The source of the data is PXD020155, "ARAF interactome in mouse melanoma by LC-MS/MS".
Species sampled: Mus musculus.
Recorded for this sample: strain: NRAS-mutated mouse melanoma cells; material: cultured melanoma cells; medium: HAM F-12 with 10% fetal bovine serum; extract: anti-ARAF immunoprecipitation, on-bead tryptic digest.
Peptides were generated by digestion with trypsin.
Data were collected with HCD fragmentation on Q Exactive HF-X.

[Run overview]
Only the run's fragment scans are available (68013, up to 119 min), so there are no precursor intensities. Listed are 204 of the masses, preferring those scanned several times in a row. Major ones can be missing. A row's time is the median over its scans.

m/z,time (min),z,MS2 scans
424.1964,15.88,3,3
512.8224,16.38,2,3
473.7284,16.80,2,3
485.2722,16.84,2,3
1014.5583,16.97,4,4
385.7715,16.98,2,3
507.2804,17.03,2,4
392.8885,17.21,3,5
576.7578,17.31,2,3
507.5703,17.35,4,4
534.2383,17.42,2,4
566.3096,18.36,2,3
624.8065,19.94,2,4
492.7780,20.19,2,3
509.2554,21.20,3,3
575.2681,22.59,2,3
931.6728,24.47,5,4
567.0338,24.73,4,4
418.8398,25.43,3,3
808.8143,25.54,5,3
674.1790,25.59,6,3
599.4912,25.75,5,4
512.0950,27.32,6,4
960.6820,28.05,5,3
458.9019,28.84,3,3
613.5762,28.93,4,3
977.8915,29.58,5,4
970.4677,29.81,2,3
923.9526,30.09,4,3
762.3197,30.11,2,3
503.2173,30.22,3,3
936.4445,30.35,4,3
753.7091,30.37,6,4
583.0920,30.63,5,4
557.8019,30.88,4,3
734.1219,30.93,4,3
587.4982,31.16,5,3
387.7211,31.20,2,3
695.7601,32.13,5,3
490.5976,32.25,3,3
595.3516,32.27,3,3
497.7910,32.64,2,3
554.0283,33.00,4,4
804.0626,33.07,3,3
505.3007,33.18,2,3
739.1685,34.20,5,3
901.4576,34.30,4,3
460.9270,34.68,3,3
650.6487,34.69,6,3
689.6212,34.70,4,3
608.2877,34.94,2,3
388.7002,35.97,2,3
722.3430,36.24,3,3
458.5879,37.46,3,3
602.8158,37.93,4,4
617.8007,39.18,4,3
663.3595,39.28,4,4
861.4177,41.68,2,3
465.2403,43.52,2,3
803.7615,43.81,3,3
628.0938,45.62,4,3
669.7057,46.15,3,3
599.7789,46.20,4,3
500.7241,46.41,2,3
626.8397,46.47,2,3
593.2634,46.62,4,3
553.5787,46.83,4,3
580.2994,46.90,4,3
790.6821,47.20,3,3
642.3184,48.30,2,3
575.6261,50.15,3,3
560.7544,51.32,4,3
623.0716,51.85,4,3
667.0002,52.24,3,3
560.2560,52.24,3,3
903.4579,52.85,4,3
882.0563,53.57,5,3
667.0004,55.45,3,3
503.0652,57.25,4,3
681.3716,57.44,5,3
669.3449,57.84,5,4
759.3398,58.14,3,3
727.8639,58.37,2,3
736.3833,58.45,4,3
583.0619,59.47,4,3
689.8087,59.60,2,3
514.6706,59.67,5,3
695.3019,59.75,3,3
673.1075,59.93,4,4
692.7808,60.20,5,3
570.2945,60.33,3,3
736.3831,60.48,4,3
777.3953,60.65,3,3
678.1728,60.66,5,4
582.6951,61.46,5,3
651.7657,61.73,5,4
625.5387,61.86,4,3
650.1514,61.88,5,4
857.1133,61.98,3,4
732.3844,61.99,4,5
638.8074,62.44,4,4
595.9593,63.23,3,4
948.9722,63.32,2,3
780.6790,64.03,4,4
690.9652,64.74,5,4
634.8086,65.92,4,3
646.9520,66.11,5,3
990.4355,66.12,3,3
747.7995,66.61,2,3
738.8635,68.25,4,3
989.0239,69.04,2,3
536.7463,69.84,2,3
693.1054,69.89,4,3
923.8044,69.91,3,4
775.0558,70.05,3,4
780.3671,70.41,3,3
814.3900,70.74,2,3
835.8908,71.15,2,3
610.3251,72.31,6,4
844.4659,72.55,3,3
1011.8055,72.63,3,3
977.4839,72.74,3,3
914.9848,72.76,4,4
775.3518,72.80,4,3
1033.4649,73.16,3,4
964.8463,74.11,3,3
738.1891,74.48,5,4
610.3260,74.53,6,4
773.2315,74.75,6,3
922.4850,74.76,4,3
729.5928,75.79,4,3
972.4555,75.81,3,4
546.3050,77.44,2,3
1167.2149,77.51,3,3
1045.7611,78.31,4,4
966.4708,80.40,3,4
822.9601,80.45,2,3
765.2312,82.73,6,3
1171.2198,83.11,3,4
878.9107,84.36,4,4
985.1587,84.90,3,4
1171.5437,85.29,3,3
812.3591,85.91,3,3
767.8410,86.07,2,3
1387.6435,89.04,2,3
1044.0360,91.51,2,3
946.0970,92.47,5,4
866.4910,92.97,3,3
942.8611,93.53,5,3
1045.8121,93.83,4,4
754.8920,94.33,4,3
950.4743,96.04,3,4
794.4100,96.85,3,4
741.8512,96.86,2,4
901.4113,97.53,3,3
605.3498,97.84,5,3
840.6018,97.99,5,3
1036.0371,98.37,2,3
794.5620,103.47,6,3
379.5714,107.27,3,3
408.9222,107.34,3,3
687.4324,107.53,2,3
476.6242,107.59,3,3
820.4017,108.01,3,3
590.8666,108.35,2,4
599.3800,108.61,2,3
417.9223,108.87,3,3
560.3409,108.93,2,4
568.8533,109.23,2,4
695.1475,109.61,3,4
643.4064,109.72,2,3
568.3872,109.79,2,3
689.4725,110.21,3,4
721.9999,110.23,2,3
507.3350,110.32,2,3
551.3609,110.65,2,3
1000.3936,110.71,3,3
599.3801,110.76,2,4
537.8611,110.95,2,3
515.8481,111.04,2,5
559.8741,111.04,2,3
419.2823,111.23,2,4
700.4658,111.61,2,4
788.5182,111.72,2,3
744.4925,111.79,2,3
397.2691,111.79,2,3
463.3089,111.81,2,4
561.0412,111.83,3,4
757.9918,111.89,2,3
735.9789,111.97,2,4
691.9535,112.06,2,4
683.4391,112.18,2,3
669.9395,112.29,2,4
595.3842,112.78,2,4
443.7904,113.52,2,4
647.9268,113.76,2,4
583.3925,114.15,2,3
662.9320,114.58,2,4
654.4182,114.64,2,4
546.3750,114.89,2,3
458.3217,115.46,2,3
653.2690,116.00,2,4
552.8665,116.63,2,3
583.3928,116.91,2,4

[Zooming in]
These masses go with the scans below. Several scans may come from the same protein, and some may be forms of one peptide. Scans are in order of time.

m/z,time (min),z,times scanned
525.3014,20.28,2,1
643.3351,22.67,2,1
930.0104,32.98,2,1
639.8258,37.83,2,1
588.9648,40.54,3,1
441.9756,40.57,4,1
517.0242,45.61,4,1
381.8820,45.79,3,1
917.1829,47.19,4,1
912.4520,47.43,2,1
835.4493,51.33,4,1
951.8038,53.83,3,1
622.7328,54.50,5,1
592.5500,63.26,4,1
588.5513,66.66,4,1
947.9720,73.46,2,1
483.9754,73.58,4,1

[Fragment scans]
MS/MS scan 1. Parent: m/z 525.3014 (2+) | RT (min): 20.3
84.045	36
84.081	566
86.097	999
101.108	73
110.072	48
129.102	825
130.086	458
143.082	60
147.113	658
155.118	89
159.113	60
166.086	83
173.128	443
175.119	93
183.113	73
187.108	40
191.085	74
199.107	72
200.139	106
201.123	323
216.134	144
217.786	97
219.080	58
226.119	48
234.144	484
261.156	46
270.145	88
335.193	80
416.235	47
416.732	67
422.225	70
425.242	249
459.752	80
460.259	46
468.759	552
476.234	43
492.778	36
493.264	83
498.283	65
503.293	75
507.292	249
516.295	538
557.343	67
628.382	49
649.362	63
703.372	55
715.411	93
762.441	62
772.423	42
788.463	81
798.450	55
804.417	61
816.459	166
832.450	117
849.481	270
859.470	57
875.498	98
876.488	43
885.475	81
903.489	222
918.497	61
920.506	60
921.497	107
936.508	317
Peaks accounted for: y1 at 147.11, y2 at 234.14, y3 at 335.19, y4 at 422.23, y5 at 493.26, y6 at 649.36, y7 at 762.44, y8 at 849.48, y8(2+) at 425.24, y9 at 936.51, y9(2+) at 468.76, b2 at 201.12, b5 at 557.34, b6 at 628.38, b7 at 715.41, b8 at 816.46, b9 at 903.49, y1-H2O at 129.10, y1-NH3 at 130.09, y2-H2O at 216.13, y5-NH3 at 476.23, y8-NH3 at 832.45, y8-H2O(2+) at 416.24, y8-NH3(2+) at 416.73, y9-H2O at 918.50, y9-H2O(2+) at 459.75, b2-H2O at 183.11, b3-H2O at 270.15, b8-H2O at 798.45, b9-H2O at 885.48, a2 at 173.13, a8 at 788.46, a9 at 875.50, precursor-H2O(2+) at 516.30, imm(K-NH3) at 84.08, imm(L/I) at 86.10, imm(K) at 101.11
Leading candidate: LSSLRASTSK
Chance of being right: 99%
Close rivals: none

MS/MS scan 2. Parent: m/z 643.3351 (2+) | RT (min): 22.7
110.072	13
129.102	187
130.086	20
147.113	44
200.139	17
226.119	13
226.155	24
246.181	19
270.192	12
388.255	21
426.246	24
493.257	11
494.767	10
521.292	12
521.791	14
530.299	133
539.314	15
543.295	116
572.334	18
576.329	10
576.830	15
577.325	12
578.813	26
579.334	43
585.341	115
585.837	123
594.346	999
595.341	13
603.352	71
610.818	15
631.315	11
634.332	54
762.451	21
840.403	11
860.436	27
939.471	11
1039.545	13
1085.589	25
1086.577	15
Compared with scan 1, this peptide measures about 236.07 Da heavier. The peaks in common include that scan's y1, y5 and y7.
Peaks accounted for: y1 at 147.11, y5 at 493.26, y7 at 762.45, b2 at 270.19, y1-H2O at 129.10, y1-NH3 at 130.09, b4-H3PO4 at 426.25, b10-H3PO4(2+) at 521.29, precursor-H3PO4(2+) at 594.35, precursor-H2O(2+) at 634.33, b10-H3PO4(2+) M+1 at 521.79
Leading candidate: RLSS[Phospho]LRASTSK
Chance of being right: 50%
Close rivals: RLS[Phospho]SLRASTSK (25%)
The fragments leave the site open.

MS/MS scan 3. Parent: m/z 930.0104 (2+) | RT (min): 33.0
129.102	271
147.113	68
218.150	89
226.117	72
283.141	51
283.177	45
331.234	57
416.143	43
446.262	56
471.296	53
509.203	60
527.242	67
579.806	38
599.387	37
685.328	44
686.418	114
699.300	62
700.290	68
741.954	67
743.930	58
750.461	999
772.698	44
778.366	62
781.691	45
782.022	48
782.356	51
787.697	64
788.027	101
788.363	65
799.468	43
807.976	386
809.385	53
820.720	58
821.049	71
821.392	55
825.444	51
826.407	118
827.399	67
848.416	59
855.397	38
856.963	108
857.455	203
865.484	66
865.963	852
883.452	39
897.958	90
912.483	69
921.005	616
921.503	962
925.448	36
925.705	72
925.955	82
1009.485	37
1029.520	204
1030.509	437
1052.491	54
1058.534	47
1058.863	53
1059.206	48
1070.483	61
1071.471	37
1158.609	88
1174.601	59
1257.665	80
Peaks accounted for: y1 at 147.11, y4 at 471.30, y5 at 599.39, y12(2+) at 750.46, y13(2+) at 807.98, y14(2+) at 865.48, b14(2+) at 856.96, y1-H2O at 129.10, y12-NH3(2+) at 741.95, y13-NH3(2+) at 799.47, precursor-H2O(2+) at 921.01, precursor-NH3(2+) at 921.50
Leading candidate: EDDVRQYVVRKPLNK
Chance of being right: 90%
Close rivals: none

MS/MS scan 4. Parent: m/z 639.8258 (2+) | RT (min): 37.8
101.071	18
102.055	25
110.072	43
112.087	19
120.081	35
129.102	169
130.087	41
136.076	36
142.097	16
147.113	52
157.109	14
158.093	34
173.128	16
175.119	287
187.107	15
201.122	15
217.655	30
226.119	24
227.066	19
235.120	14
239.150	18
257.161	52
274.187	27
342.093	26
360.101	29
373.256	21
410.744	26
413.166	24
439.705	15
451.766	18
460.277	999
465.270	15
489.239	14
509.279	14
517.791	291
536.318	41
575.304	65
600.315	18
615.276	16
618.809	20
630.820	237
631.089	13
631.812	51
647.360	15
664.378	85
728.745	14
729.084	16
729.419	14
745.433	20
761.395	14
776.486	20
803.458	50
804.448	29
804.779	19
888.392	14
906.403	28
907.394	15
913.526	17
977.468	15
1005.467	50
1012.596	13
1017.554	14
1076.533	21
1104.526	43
Against scan 3, the neutral mass is about 580.37 Da lighter. Moved by the same mass, divided by the ion's charge: scan 3's y12(2+) to 460.28 (y7(2+) here), y13(2+) to 517.79 (y8(2+) here), y14(2+) to 575.30 (y9(2+) here).
Peaks accounted for: y1 at 175.12, y2 at 274.19, y3 at 373.26, y4 at 536.32, y5 at 664.38, y6(2+) at 410.74, y7(2+) at 460.28, y8(2+) at 517.79, y9(2+) at 575.30, b3 at 360.10, b5 at 615.28, b7 at 906.40, b8 at 1005.47, b9 at 1104.53, y1-H2O at 157.11, y1-NH3 at 158.09, y2-NH3 at 257.16, y6-NH3 at 803.46, y7-NH3(2+) at 451.77, y8-NH3 at 1017.55, y8-NH3(2+) at 509.28, b2-H2O at 227.07, b3-H2O at 342.09, b7-H2O at 888.39, a1 at 102.06, a8 at 977.47, a9 at 1076.53, precursor-H2O(2+) at 630.82, imm(Q) at 101.07, imm(R-NH3) at 112.09, imm(Y) at 136.08
Leading candidate: EDDVRQYVVR
Chance of being right: 99%
Close rivals: none

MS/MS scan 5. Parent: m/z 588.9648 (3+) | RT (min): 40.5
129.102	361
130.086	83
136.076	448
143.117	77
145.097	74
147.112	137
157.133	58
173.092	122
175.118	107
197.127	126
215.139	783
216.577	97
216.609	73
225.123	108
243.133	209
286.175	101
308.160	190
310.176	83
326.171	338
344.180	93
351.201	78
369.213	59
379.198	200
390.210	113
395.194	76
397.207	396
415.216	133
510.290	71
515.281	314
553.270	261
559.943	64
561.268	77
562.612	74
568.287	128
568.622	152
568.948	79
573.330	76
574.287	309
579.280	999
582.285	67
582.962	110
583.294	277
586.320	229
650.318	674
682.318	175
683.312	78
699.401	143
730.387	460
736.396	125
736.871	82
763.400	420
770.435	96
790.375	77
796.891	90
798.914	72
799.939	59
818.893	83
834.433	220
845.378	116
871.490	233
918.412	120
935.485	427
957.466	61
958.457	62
Peaks accounted for: y1 at 175.12, y5 at 573.33, y14(2+) at 790.38, y15(2+) at 818.89, precursor-H2O(3+) at 582.96, precursor-NH3(3+) at 583.29
Leading candidate: KGEKDIPGLTDTTVPR, carrying a calcium ion in place of two protons (+37.947 Da) at an undetermined site
Chance of being right: 40%
Close rivals: none

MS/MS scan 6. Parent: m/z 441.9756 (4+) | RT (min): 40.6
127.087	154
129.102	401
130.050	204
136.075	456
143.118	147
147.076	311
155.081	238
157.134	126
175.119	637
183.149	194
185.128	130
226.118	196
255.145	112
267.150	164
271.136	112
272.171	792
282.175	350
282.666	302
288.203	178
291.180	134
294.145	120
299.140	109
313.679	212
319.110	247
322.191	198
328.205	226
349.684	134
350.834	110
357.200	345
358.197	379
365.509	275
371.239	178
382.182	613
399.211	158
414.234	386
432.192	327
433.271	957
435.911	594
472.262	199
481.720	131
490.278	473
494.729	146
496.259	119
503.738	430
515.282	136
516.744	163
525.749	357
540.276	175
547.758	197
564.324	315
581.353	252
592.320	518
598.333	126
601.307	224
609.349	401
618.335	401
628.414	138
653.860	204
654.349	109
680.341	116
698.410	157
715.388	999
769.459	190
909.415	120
Peaks accounted for: y1 at 175.12, y2 at 272.17, y3 at 371.24, y10(2+) at 547.76, y2-NH3 at 255.15, b5-H2O at 540.28, b5-NH3(2+) at 271.14, b6-NH3 at 654.35
Leading candidate: KGEKDIPGLTDTTVPR plus a calcium ion in place of two protons (+37.947 Da), site not determined
Chance of being right: 40%
Close rivals: none

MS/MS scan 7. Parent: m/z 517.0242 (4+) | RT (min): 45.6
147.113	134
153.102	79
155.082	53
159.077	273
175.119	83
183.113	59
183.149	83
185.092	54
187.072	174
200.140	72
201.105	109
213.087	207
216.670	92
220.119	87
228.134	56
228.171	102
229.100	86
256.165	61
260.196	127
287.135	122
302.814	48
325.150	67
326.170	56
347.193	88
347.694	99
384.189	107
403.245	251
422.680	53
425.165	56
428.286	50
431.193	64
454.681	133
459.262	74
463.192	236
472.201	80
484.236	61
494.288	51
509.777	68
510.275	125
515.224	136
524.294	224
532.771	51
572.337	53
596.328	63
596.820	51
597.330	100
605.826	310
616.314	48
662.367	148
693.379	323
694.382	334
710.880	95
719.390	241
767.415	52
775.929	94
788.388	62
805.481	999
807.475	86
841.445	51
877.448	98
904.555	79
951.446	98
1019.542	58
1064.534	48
Peaks accounted for: y1 at 147.11, y2 at 260.20, y9(2+) at 524.29, y10(2+) at 605.83, y11(2+) at 662.37, y12(2+) at 719.39, y13(2+) at 775.93, y14(2+) at 841.45, b2 at 159.08, b3 at 287.14, b4 at 384.19, b5 at 515.22, y4-NH3 at 428.29, y10-H2O(2+) at 596.82, y12-NH3(2+) at 710.88, y13-NH3(2+) at 767.42
Leading candidate: TGQPMINLYTDRETGKLK
Chance of being right: 99%
Close rivals: none

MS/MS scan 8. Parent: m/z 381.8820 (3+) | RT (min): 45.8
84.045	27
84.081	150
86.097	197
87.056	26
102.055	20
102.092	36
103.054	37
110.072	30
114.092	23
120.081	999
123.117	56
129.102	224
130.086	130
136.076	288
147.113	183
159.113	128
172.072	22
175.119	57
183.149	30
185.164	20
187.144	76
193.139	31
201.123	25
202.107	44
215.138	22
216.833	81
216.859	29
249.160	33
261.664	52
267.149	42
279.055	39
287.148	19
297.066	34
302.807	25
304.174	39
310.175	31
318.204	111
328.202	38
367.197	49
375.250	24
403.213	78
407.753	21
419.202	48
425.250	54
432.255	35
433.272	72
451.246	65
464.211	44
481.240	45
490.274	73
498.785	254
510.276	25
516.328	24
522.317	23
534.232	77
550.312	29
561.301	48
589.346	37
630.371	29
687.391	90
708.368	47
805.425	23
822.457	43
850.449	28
Peaks accounted for: y1 at 147.11, y2 at 310.18, y3 at 367.20, y4 at 481.24, y7(2+) at 425.25, y8(2+) at 498.79, b3 at 451.25, b4 at 550.31, y1-H2O at 129.10, y1-NH3 at 130.09, y4-NH3 at 464.21, y8-NH3(2+) at 490.27, a2 at 267.15, a4 at 522.32, int. NG at 172.07, int. FR at 304.17, int. FRVL at 516.33, imm(K-NH3) at 84.08, imm(L/I) at 86.10, imm(N) at 87.06, imm(F) at 120.08, imm(Y) at 136.08
Leading candidate: FFRVLNGYK
Chance of being right: 99%
Close rivals: none

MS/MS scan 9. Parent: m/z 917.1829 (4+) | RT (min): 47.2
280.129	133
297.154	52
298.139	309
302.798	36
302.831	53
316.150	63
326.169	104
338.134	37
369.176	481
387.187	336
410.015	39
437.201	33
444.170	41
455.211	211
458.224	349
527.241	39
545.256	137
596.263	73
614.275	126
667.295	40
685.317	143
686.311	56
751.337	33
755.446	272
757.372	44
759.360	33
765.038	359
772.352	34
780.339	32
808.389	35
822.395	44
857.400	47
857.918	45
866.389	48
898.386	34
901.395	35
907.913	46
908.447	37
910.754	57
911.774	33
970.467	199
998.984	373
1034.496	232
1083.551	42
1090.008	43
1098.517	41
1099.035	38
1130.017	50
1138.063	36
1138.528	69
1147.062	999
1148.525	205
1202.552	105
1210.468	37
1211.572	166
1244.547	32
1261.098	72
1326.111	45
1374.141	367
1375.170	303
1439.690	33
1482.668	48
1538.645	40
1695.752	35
Peaks accounted for: y7 at 755.45, y14(2+) at 757.37, y18(2+) at 970.47, y19(2+) at 998.98, y20(2+) at 1034.50, y21(2+) at 1098.52, y22(2+) at 1147.06, y22(3+) at 765.04, y23(2+) at 1211.57, y24(2+) at 1261.10, y26(2+) at 1374.14, b3 at 316.15, b4 at 387.19, b5 at 458.22, b6 at 545.26, b13 at 1244.55, y13-NH3 at 1439.69, y21-NH3(2+) at 1090.01, y22-H2O(2+) at 1138.06, y22-NH3(2+) at 1138.53, y23-H2O(2+) at 1202.55, b3-H2O at 298.14, b4-H2O at 369.18, b6-H2O at 527.24, b7-H2O at 614.28, b8-H2O at 685.32, b9-H2O at 772.35, b10-H2O at 901.40, int. PQA at 297.15, int. PEV at 326.17, int. EPEV at 455.21
Leading candidate: [Acetyl]-ATTAASSASEPEVEPQAGPEAEGEEDEAKPAGVQRK
Chance of being right: 90%
Close rivals: none

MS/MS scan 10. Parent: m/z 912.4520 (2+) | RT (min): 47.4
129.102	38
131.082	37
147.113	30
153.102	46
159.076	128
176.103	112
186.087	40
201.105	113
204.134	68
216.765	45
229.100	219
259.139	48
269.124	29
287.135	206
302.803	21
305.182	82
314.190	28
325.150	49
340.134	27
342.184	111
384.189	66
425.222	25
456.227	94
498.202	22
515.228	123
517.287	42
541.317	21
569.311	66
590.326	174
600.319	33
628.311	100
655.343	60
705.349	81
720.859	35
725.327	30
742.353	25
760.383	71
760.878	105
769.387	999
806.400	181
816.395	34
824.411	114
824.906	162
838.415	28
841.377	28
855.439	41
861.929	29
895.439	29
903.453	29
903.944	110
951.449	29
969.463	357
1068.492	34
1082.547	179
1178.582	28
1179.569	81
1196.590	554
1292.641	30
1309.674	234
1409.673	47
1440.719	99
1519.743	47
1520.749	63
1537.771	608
Compared with scan 7, this peptide measures about 241.18 Da lighter. The peaks in common include scan 7's b2, b3, b4, b5 and y1. Shifted by that mass, divided by the ion's charge: that scan's y13(2+) to 655.34 (y11(2+) here), y14(2+) to 720.86 (y12(2+) here).
Peaks accounted for: y1 at 147.11, y2 at 204.13, y3 at 305.18, y5 at 590.33, y6 at 705.35, y7 at 806.40, y8 at 969.46, y9 at 1082.55, y10 at 1196.59, y11 at 1309.67, y11(2+) at 655.34, y12 at 1440.72, y12(2+) at 720.86, y13 at 1537.77, y13(2+) at 769.39, y15(2+) at 861.93, b2 at 159.08, b3 at 287.14, b4 at 384.19, b5 at 515.23, b6 at 628.31, b7 at 742.35, b8 at 855.44, y1-H2O at 129.10, y8-H2O at 951.45, y10-H2O at 1178.58, y10-NH3 at 1179.57, y11-NH3 at 1292.64, y13-NH3 at 1520.75, y13-H2O(2+) at 760.38, y13-NH3(2+) at 760.88, y14-H2O(2+) at 824.41, y14-NH3(2+) at 824.91, b3-H2O at 269.12, b5-NH3 at 498.20, b7-NH3 at 725.33, b8-NH3 at 838.42, a2 at 131.08, a3 at 259.14, a6 at 600.32, precursor-H2O(2+) at 903.45, precursor-NH3(2+) at 903.94, int. GQ at 186.09, int. PM-CO at 201.11, int. PM at 229.10, int. PMI at 342.18, int. PMIN at 456.23, int. PMINL at 569.31
Leading candidate: TGQPMINLYTDRETGK
Chance of being right: 99%
Close rivals: none

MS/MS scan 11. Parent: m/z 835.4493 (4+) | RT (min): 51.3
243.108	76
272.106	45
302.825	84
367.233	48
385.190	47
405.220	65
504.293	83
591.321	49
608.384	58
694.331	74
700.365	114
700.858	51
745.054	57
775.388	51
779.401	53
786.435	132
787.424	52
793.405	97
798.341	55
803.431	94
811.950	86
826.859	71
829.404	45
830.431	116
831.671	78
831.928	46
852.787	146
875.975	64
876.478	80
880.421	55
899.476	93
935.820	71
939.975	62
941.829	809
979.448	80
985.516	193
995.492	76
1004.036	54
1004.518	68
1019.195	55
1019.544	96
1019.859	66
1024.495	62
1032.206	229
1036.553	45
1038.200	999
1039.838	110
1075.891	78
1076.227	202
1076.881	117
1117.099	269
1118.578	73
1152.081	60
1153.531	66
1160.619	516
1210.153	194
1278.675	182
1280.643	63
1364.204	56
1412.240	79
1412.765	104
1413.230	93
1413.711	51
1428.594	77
Peaks accounted for: y13(2+) at 811.95, y14(2+) at 875.98, y16(2+) at 1004.04, y18(2+) at 1117.10, y18(3+) at 745.05, y19(2+) at 1160.62, y20(2+) at 1210.15, y21(2+) at 1278.68, y21(3+) at 852.79, y24(2+) at 1412.24, y24(3+) at 941.83, y25(3+) at 985.52, y26(3+) at 1019.20, y27(3+) at 1038.20, y28(3+) at 1075.89, b10 at 1019.54, y13-NH3(2+) at 803.43, y19-NH3(2+) at 1152.08, b4-H2O at 367.23, int. PGIH at 405.22, int. PGIHV at 504.29, int. PGIHVS at 591.32, y14(2+) M+1 at 876.48, y28(3+) M+1 at 1076.23
Leading candidate: LIGTMPGIHVSPEQQQQQLHSLREQVRTK
Chance of being right: 90%
Close rivals: none

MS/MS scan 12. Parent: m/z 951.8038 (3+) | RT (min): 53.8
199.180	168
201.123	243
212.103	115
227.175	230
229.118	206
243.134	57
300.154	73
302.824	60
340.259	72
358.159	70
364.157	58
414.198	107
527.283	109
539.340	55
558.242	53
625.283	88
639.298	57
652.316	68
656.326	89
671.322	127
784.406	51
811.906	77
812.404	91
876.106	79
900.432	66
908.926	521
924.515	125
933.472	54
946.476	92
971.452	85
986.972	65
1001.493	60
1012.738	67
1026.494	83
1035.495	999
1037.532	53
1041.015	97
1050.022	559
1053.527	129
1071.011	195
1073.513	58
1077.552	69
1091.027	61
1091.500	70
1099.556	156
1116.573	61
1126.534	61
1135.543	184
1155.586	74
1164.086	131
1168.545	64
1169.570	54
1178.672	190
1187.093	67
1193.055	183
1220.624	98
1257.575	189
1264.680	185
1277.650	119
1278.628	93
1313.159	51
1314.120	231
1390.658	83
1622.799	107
Peaks accounted for: y9 at 1077.55, y11(2+) at 652.32, y16(2+) at 908.93, y18(2+) at 986.97, y19(2+) at 1035.50, y20(2+) at 1071.01, y21(2+) at 1135.54, y22(2+) at 1193.06, y23(2+) at 1257.58, y24(2+) at 1314.12, b2 at 227.18, b3 at 340.26, b7 at 784.41, b10 at 1037.53, y19-H2O(2+) at 1026.49, y21-H2O(2+) at 1126.53, b11-H2O at 1116.57, a2 at 199.18, int. LE at 243.13, int. LED at 358.16
Leading candidate: ILLEDEAPGVPGETEPEPGYRGDREK
Chance of being right: 90%
Close rivals: none

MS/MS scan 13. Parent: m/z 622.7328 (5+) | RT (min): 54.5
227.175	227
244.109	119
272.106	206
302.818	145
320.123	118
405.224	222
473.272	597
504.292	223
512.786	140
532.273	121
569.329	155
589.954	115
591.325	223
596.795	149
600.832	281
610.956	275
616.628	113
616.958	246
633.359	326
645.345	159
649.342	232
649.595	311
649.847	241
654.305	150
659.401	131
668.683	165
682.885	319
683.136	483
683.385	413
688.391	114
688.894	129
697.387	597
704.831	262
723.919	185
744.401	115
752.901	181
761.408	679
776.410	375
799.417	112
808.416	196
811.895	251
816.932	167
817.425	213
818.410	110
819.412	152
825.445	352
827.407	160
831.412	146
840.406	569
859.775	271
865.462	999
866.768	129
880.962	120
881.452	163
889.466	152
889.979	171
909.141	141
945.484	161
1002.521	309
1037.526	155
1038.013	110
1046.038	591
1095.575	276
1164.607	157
Compared with scan 11, the neutral mass is about 229.14 Da lighter. Shifted by that mass, divided by the ion's charge: scan 11's y13(2+) to 697.39 (y11(2+) here), y14(2+) to 761.41 (y12(2+) here), y16(2+) to 889.47 (y14(2+) here), y18(2+) to 1002.52 (y16(2+) here), y18(3+) to 668.68 (y16(3+) here).
Peaks accounted for: y8(2+) at 512.79, y9(2+) at 569.33, y10(2+) at 633.36, y11(2+) at 697.39, y12(2+) at 761.41, y13(2+) at 825.45, y14(2+) at 889.47, y16(2+) at 1002.52, y16(3+) at 668.68, y17(2+) at 1046.04, y18(2+) at 1095.58, y19(3+) at 776.41, y22(3+) at 865.46, y23(3+) at 909.14, b2 at 227.18, b22(3+) at 808.42, y11-H2O(2+) at 688.39, y12-NH3(2+) at 752.90, y13-NH3(2+) at 816.93, y14-NH3(2+) at 880.96, y15-NH3(2+) at 945.48, y17-NH3(2+) at 1037.53, int. PGIH at 405.22, int. PGIHV at 504.29, int. PGIHVS at 591.33, y11-H2O(2+) M+1 at 688.89
Leading candidate: LIGTMPGIHVSPEQQQQQLHSLREQVR
Chance of being right: 99%
Close rivals: none

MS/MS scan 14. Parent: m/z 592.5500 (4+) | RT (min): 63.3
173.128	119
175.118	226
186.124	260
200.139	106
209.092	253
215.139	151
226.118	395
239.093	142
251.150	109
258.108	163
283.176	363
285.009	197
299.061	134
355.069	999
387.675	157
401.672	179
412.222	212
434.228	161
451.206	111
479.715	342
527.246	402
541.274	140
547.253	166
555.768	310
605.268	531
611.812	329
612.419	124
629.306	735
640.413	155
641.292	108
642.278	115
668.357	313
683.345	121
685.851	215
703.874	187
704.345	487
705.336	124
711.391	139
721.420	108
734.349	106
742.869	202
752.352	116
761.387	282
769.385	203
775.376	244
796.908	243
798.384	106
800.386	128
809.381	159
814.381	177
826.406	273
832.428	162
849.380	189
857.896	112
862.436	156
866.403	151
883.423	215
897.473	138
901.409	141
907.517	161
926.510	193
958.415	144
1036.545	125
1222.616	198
Peaks accounted for: y1 at 175.12, y7 at 907.52, y8 at 1036.55, y10 at 1222.62, y10(2+) at 611.81, y11(2+) at 668.36, y12(2+) at 703.87, y13(2+) at 761.39, y14(2+) at 796.91, y15(2+) at 832.43, b5 at 605.27, b6 at 704.35, b7 at 775.38, b5-CH4SO at 541.27, int. AAD at 258.11
Leading candidate: RM[Oxidation]ATEVAADALGEEWKGYVVR
Chance of being right: 99%
Close rivals: none

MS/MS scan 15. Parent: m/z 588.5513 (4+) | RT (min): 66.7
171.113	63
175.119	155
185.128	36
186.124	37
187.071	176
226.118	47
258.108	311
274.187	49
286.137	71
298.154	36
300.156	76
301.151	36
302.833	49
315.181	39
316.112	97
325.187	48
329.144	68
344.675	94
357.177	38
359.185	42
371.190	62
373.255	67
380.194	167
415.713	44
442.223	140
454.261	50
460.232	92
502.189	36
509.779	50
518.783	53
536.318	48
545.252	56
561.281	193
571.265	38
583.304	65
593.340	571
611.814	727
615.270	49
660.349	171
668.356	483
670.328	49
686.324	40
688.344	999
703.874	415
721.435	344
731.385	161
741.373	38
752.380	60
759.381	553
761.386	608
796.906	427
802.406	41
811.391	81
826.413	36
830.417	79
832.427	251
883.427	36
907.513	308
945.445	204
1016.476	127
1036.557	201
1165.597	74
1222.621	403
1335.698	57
Relative to scan 14, the neutral mass is about 15.99 Da lighter. The peaks in common include that scan's y8, y10, y10(2+), y11(2+), y12(2+), y13(2+), y14(2+) and y15(2+). Moved by the same mass: that scan's b6 to 688.34, b7 to 759.38.
Peaks accounted for: y1 at 175.12, y2 at 274.19, y3 at 373.26, y4 at 536.32, y5 at 593.34, y6 at 721.44, y7 at 907.51, y7(2+) at 454.26, y8 at 1036.56, y8(2+) at 518.78, y9 at 1165.60, y9(2+) at 583.30, y10 at 1222.62, y10(2+) at 611.81, y11 at 1335.70, y11(2+) at 668.36, y12(2+) at 703.87, y13(2+) at 761.39, y14(2+) at 796.91, y15(2+) at 832.43, b3 at 359.19, b4 at 460.23, b6 at 688.34, b6(2+) at 344.68, b7 at 759.38, b7(2+) at 380.19, b8 at 830.42, b8(2+) at 415.71, b9 at 945.45, b10 at 1016.48, y8-H2O(2+) at 509.78, y13-H2O(2+) at 752.38, b4-H2O at 442.22, b5-H2O at 571.27, b5-H2O(2+) at 286.14, b6-H2O at 670.33, b7-H2O at 741.37, b7-H2O(2+) at 371.19, a6 at 660.35, a7 at 731.39, int. VA at 171.11, int. AL at 185.13, int. KG at 186.12, int. AD at 187.07, int. AAD at 258.11, int. EVA at 300.16, int. WK at 315.18, int. GEE at 316.11, int. AADA at 329.14, int. VAAD at 357.18, int. GEEW at 502.19
Leading candidate: RMATEVAADALGEEWKGYVVR
Chance of being right: 99%
Close rivals: none

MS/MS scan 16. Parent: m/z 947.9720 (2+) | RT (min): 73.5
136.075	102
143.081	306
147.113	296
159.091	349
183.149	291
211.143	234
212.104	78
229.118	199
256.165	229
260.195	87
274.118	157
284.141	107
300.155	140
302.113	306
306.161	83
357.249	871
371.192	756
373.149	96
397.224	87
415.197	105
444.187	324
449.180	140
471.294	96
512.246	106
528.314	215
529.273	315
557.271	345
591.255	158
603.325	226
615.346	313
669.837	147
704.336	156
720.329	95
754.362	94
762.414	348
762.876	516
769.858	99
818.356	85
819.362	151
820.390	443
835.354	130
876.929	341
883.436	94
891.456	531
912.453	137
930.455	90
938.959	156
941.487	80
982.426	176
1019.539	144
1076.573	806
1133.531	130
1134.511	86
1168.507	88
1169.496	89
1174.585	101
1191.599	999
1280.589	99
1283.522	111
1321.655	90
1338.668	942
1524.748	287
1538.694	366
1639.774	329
Peaks accounted for: y1 at 147.11, y2 at 260.20, y3 at 357.25, y4 at 471.29, y5 at 528.31, y6 at 615.35, y7 at 762.41, y8 at 891.46, y10 at 1076.57, y11 at 1191.60, y12 at 1338.67, y12(2+) at 669.84, y13 at 1524.75, y13(2+) at 762.88, y14 at 1639.77, y14(2+) at 820.39, y15(2+) at 876.93, y16(2+) at 912.45, b2 at 143.08, b3 at 256.17, b4 at 371.19, b5 at 557.27, b6 at 704.34, b7 at 819.36, b10 at 1133.53, b11 at 1280.59, b14 at 1538.69, y13-NH3(2+) at 754.36, a5 at 529.27, precursor-H2O(2+) at 938.96, int. PI-CO at 183.15, int. PI at 211.14, int. NP at 212.10, int. ID at 229.12, int. DW-CO at 274.12, int. AID at 300.16, int. DW at 302.11, int. IDW at 415.20, int. DWF at 449.18, imm(W) at 159.09
Leading candidate: AAIDWFDGKEFSGNPIK
Chance of being right: 99%
Close rivals: none

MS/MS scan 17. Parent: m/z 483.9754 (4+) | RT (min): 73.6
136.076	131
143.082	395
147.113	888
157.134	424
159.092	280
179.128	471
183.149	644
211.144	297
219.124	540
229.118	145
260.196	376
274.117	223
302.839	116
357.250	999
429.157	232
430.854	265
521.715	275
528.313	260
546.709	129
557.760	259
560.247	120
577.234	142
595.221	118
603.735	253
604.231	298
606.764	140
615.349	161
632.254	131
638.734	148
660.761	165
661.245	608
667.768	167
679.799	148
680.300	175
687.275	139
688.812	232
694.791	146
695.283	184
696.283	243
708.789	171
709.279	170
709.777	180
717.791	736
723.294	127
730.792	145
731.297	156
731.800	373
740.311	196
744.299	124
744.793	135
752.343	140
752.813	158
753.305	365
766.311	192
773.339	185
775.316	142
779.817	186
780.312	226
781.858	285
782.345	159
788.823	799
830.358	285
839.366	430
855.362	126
Against scan 16, the neutral mass is about 37.94 Da heavier. The peaks in common include scan 16's b2, y1, y2, y3, y5 and y6. Shifted by that mass, divided by the ion's charge: scan 16's y12(2+) to 688.81, y13(2+) to 781.86, y14(2+) to 839.37.
Peaks accounted for: y1 at 147.11, y2 at 260.20, y3 at 357.25, y3(2+) at 179.13, y5 at 528.31, y6 at 615.35, y12(2+) at 688.81, y13(2+) at 781.86, y14(2+) at 839.37, b2 at 143.08, b9(2+) at 521.72, b13(2+) at 731.80, b14(2+) at 788.82, y11-NH3(2+) at 606.76, y12-NH3(2+) at 680.30, y13-NH3(2+) at 773.34, y14-H2O(2+) at 830.36, b10-H2O(2+) at 577.23, b13-NH3(2+) at 723.29, b14-H2O(2+) at 779.82, b14-NH3(2+) at 780.31, int. PI-CO at 183.15, int. PI at 211.14, int. ID at 229.12, imm(W) at 159.09
Leading candidate: AAIDWFDGKEFSGNPIK plus a calcium ion in place of two protons (+37.947 Da), site not determined
Chance of being right: 90%
Close rivals: none

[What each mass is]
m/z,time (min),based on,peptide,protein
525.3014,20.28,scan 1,LSSLRASTSK,Rps6
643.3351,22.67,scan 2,RLSS[Phospho]LRASTSK (uncertain),"Rps6, if the peptide is right"
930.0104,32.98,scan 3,EDDVRQYVVRKPLNK,Rps6
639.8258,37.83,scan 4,EDDVRQYVVR,Rps6
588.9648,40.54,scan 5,"KGEKDIPGLTDTTVPR, carrying a calcium ion in place of two protons (+37.947 Da) at an undetermined site (only a guess)","Rps6, if the peptide is right"
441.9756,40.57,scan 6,KGEKDIPGLTDTTVPR + a calcium ion in place of two protons (+37.947 Da) (site open) (only a guess),"Rps6, if the peptide is right"
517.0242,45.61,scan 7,TGQPMINLYTDRETGKLK,Fus
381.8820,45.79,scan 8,FFRVLNGYK,Chd3
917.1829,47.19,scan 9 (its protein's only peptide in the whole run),[Acetyl]-ATTAASSASEPEVEPQAGPEAEGEEDEAKPAGVQRK,Sart3 (rests on one peptide)
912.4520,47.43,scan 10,TGQPMINLYTDRETGK,Fus
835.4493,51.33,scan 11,LIGTMPGIHVSPEQQQQQLHSLREQVRTK,Med9
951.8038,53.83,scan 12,ILLEDEAPGVPGETEPEPGYRGDREK,Chd3
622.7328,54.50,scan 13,LIGTMPGIHVSPEQQQQQLHSLREQVR,Med9
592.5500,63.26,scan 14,RM[Oxidation]ATEVAADALGEEWKGYVVR,Rps6
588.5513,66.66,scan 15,RMATEVAADALGEEWKGYVVR,Rps6
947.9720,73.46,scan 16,AAIDWFDGKEFSGNPIK,Fus
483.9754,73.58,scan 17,AAIDWFDGKEFSGNPIK with a calcium ion in place of two protons (+37.947 Da) (unlocalised),Fus

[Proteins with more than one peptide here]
- Scans 1, 3, 4, 14 and 15: 4 peptides of Small ribosomal subunit protein eS6 (Rps6, P62754). These scans cover residues 31-51, 150-164 and 234-243 of its 249 residues. Scans 2, 5 and 6 may belong here too.
- Scans 7, 10, 16 and 17: 3 peptides of RNA-binding protein FUS (Fus, P56959). These scans cover residues 310-327 and 342-358 of its 518 residues.
- Scans 8 and 12: 2 peptides of Chromodomain helicase DNA binding protein 3 (Chd3, B1AR17). These scans cover residues 947-955 and 1667-1692 of its 2055 residues.
- Scans 11 and 13: 2 peptides of Mediator of RNA polymerase II transcription subunit 9 (Med9, Q8VCS6). These scans cover residues 96-124 of its 142 residues.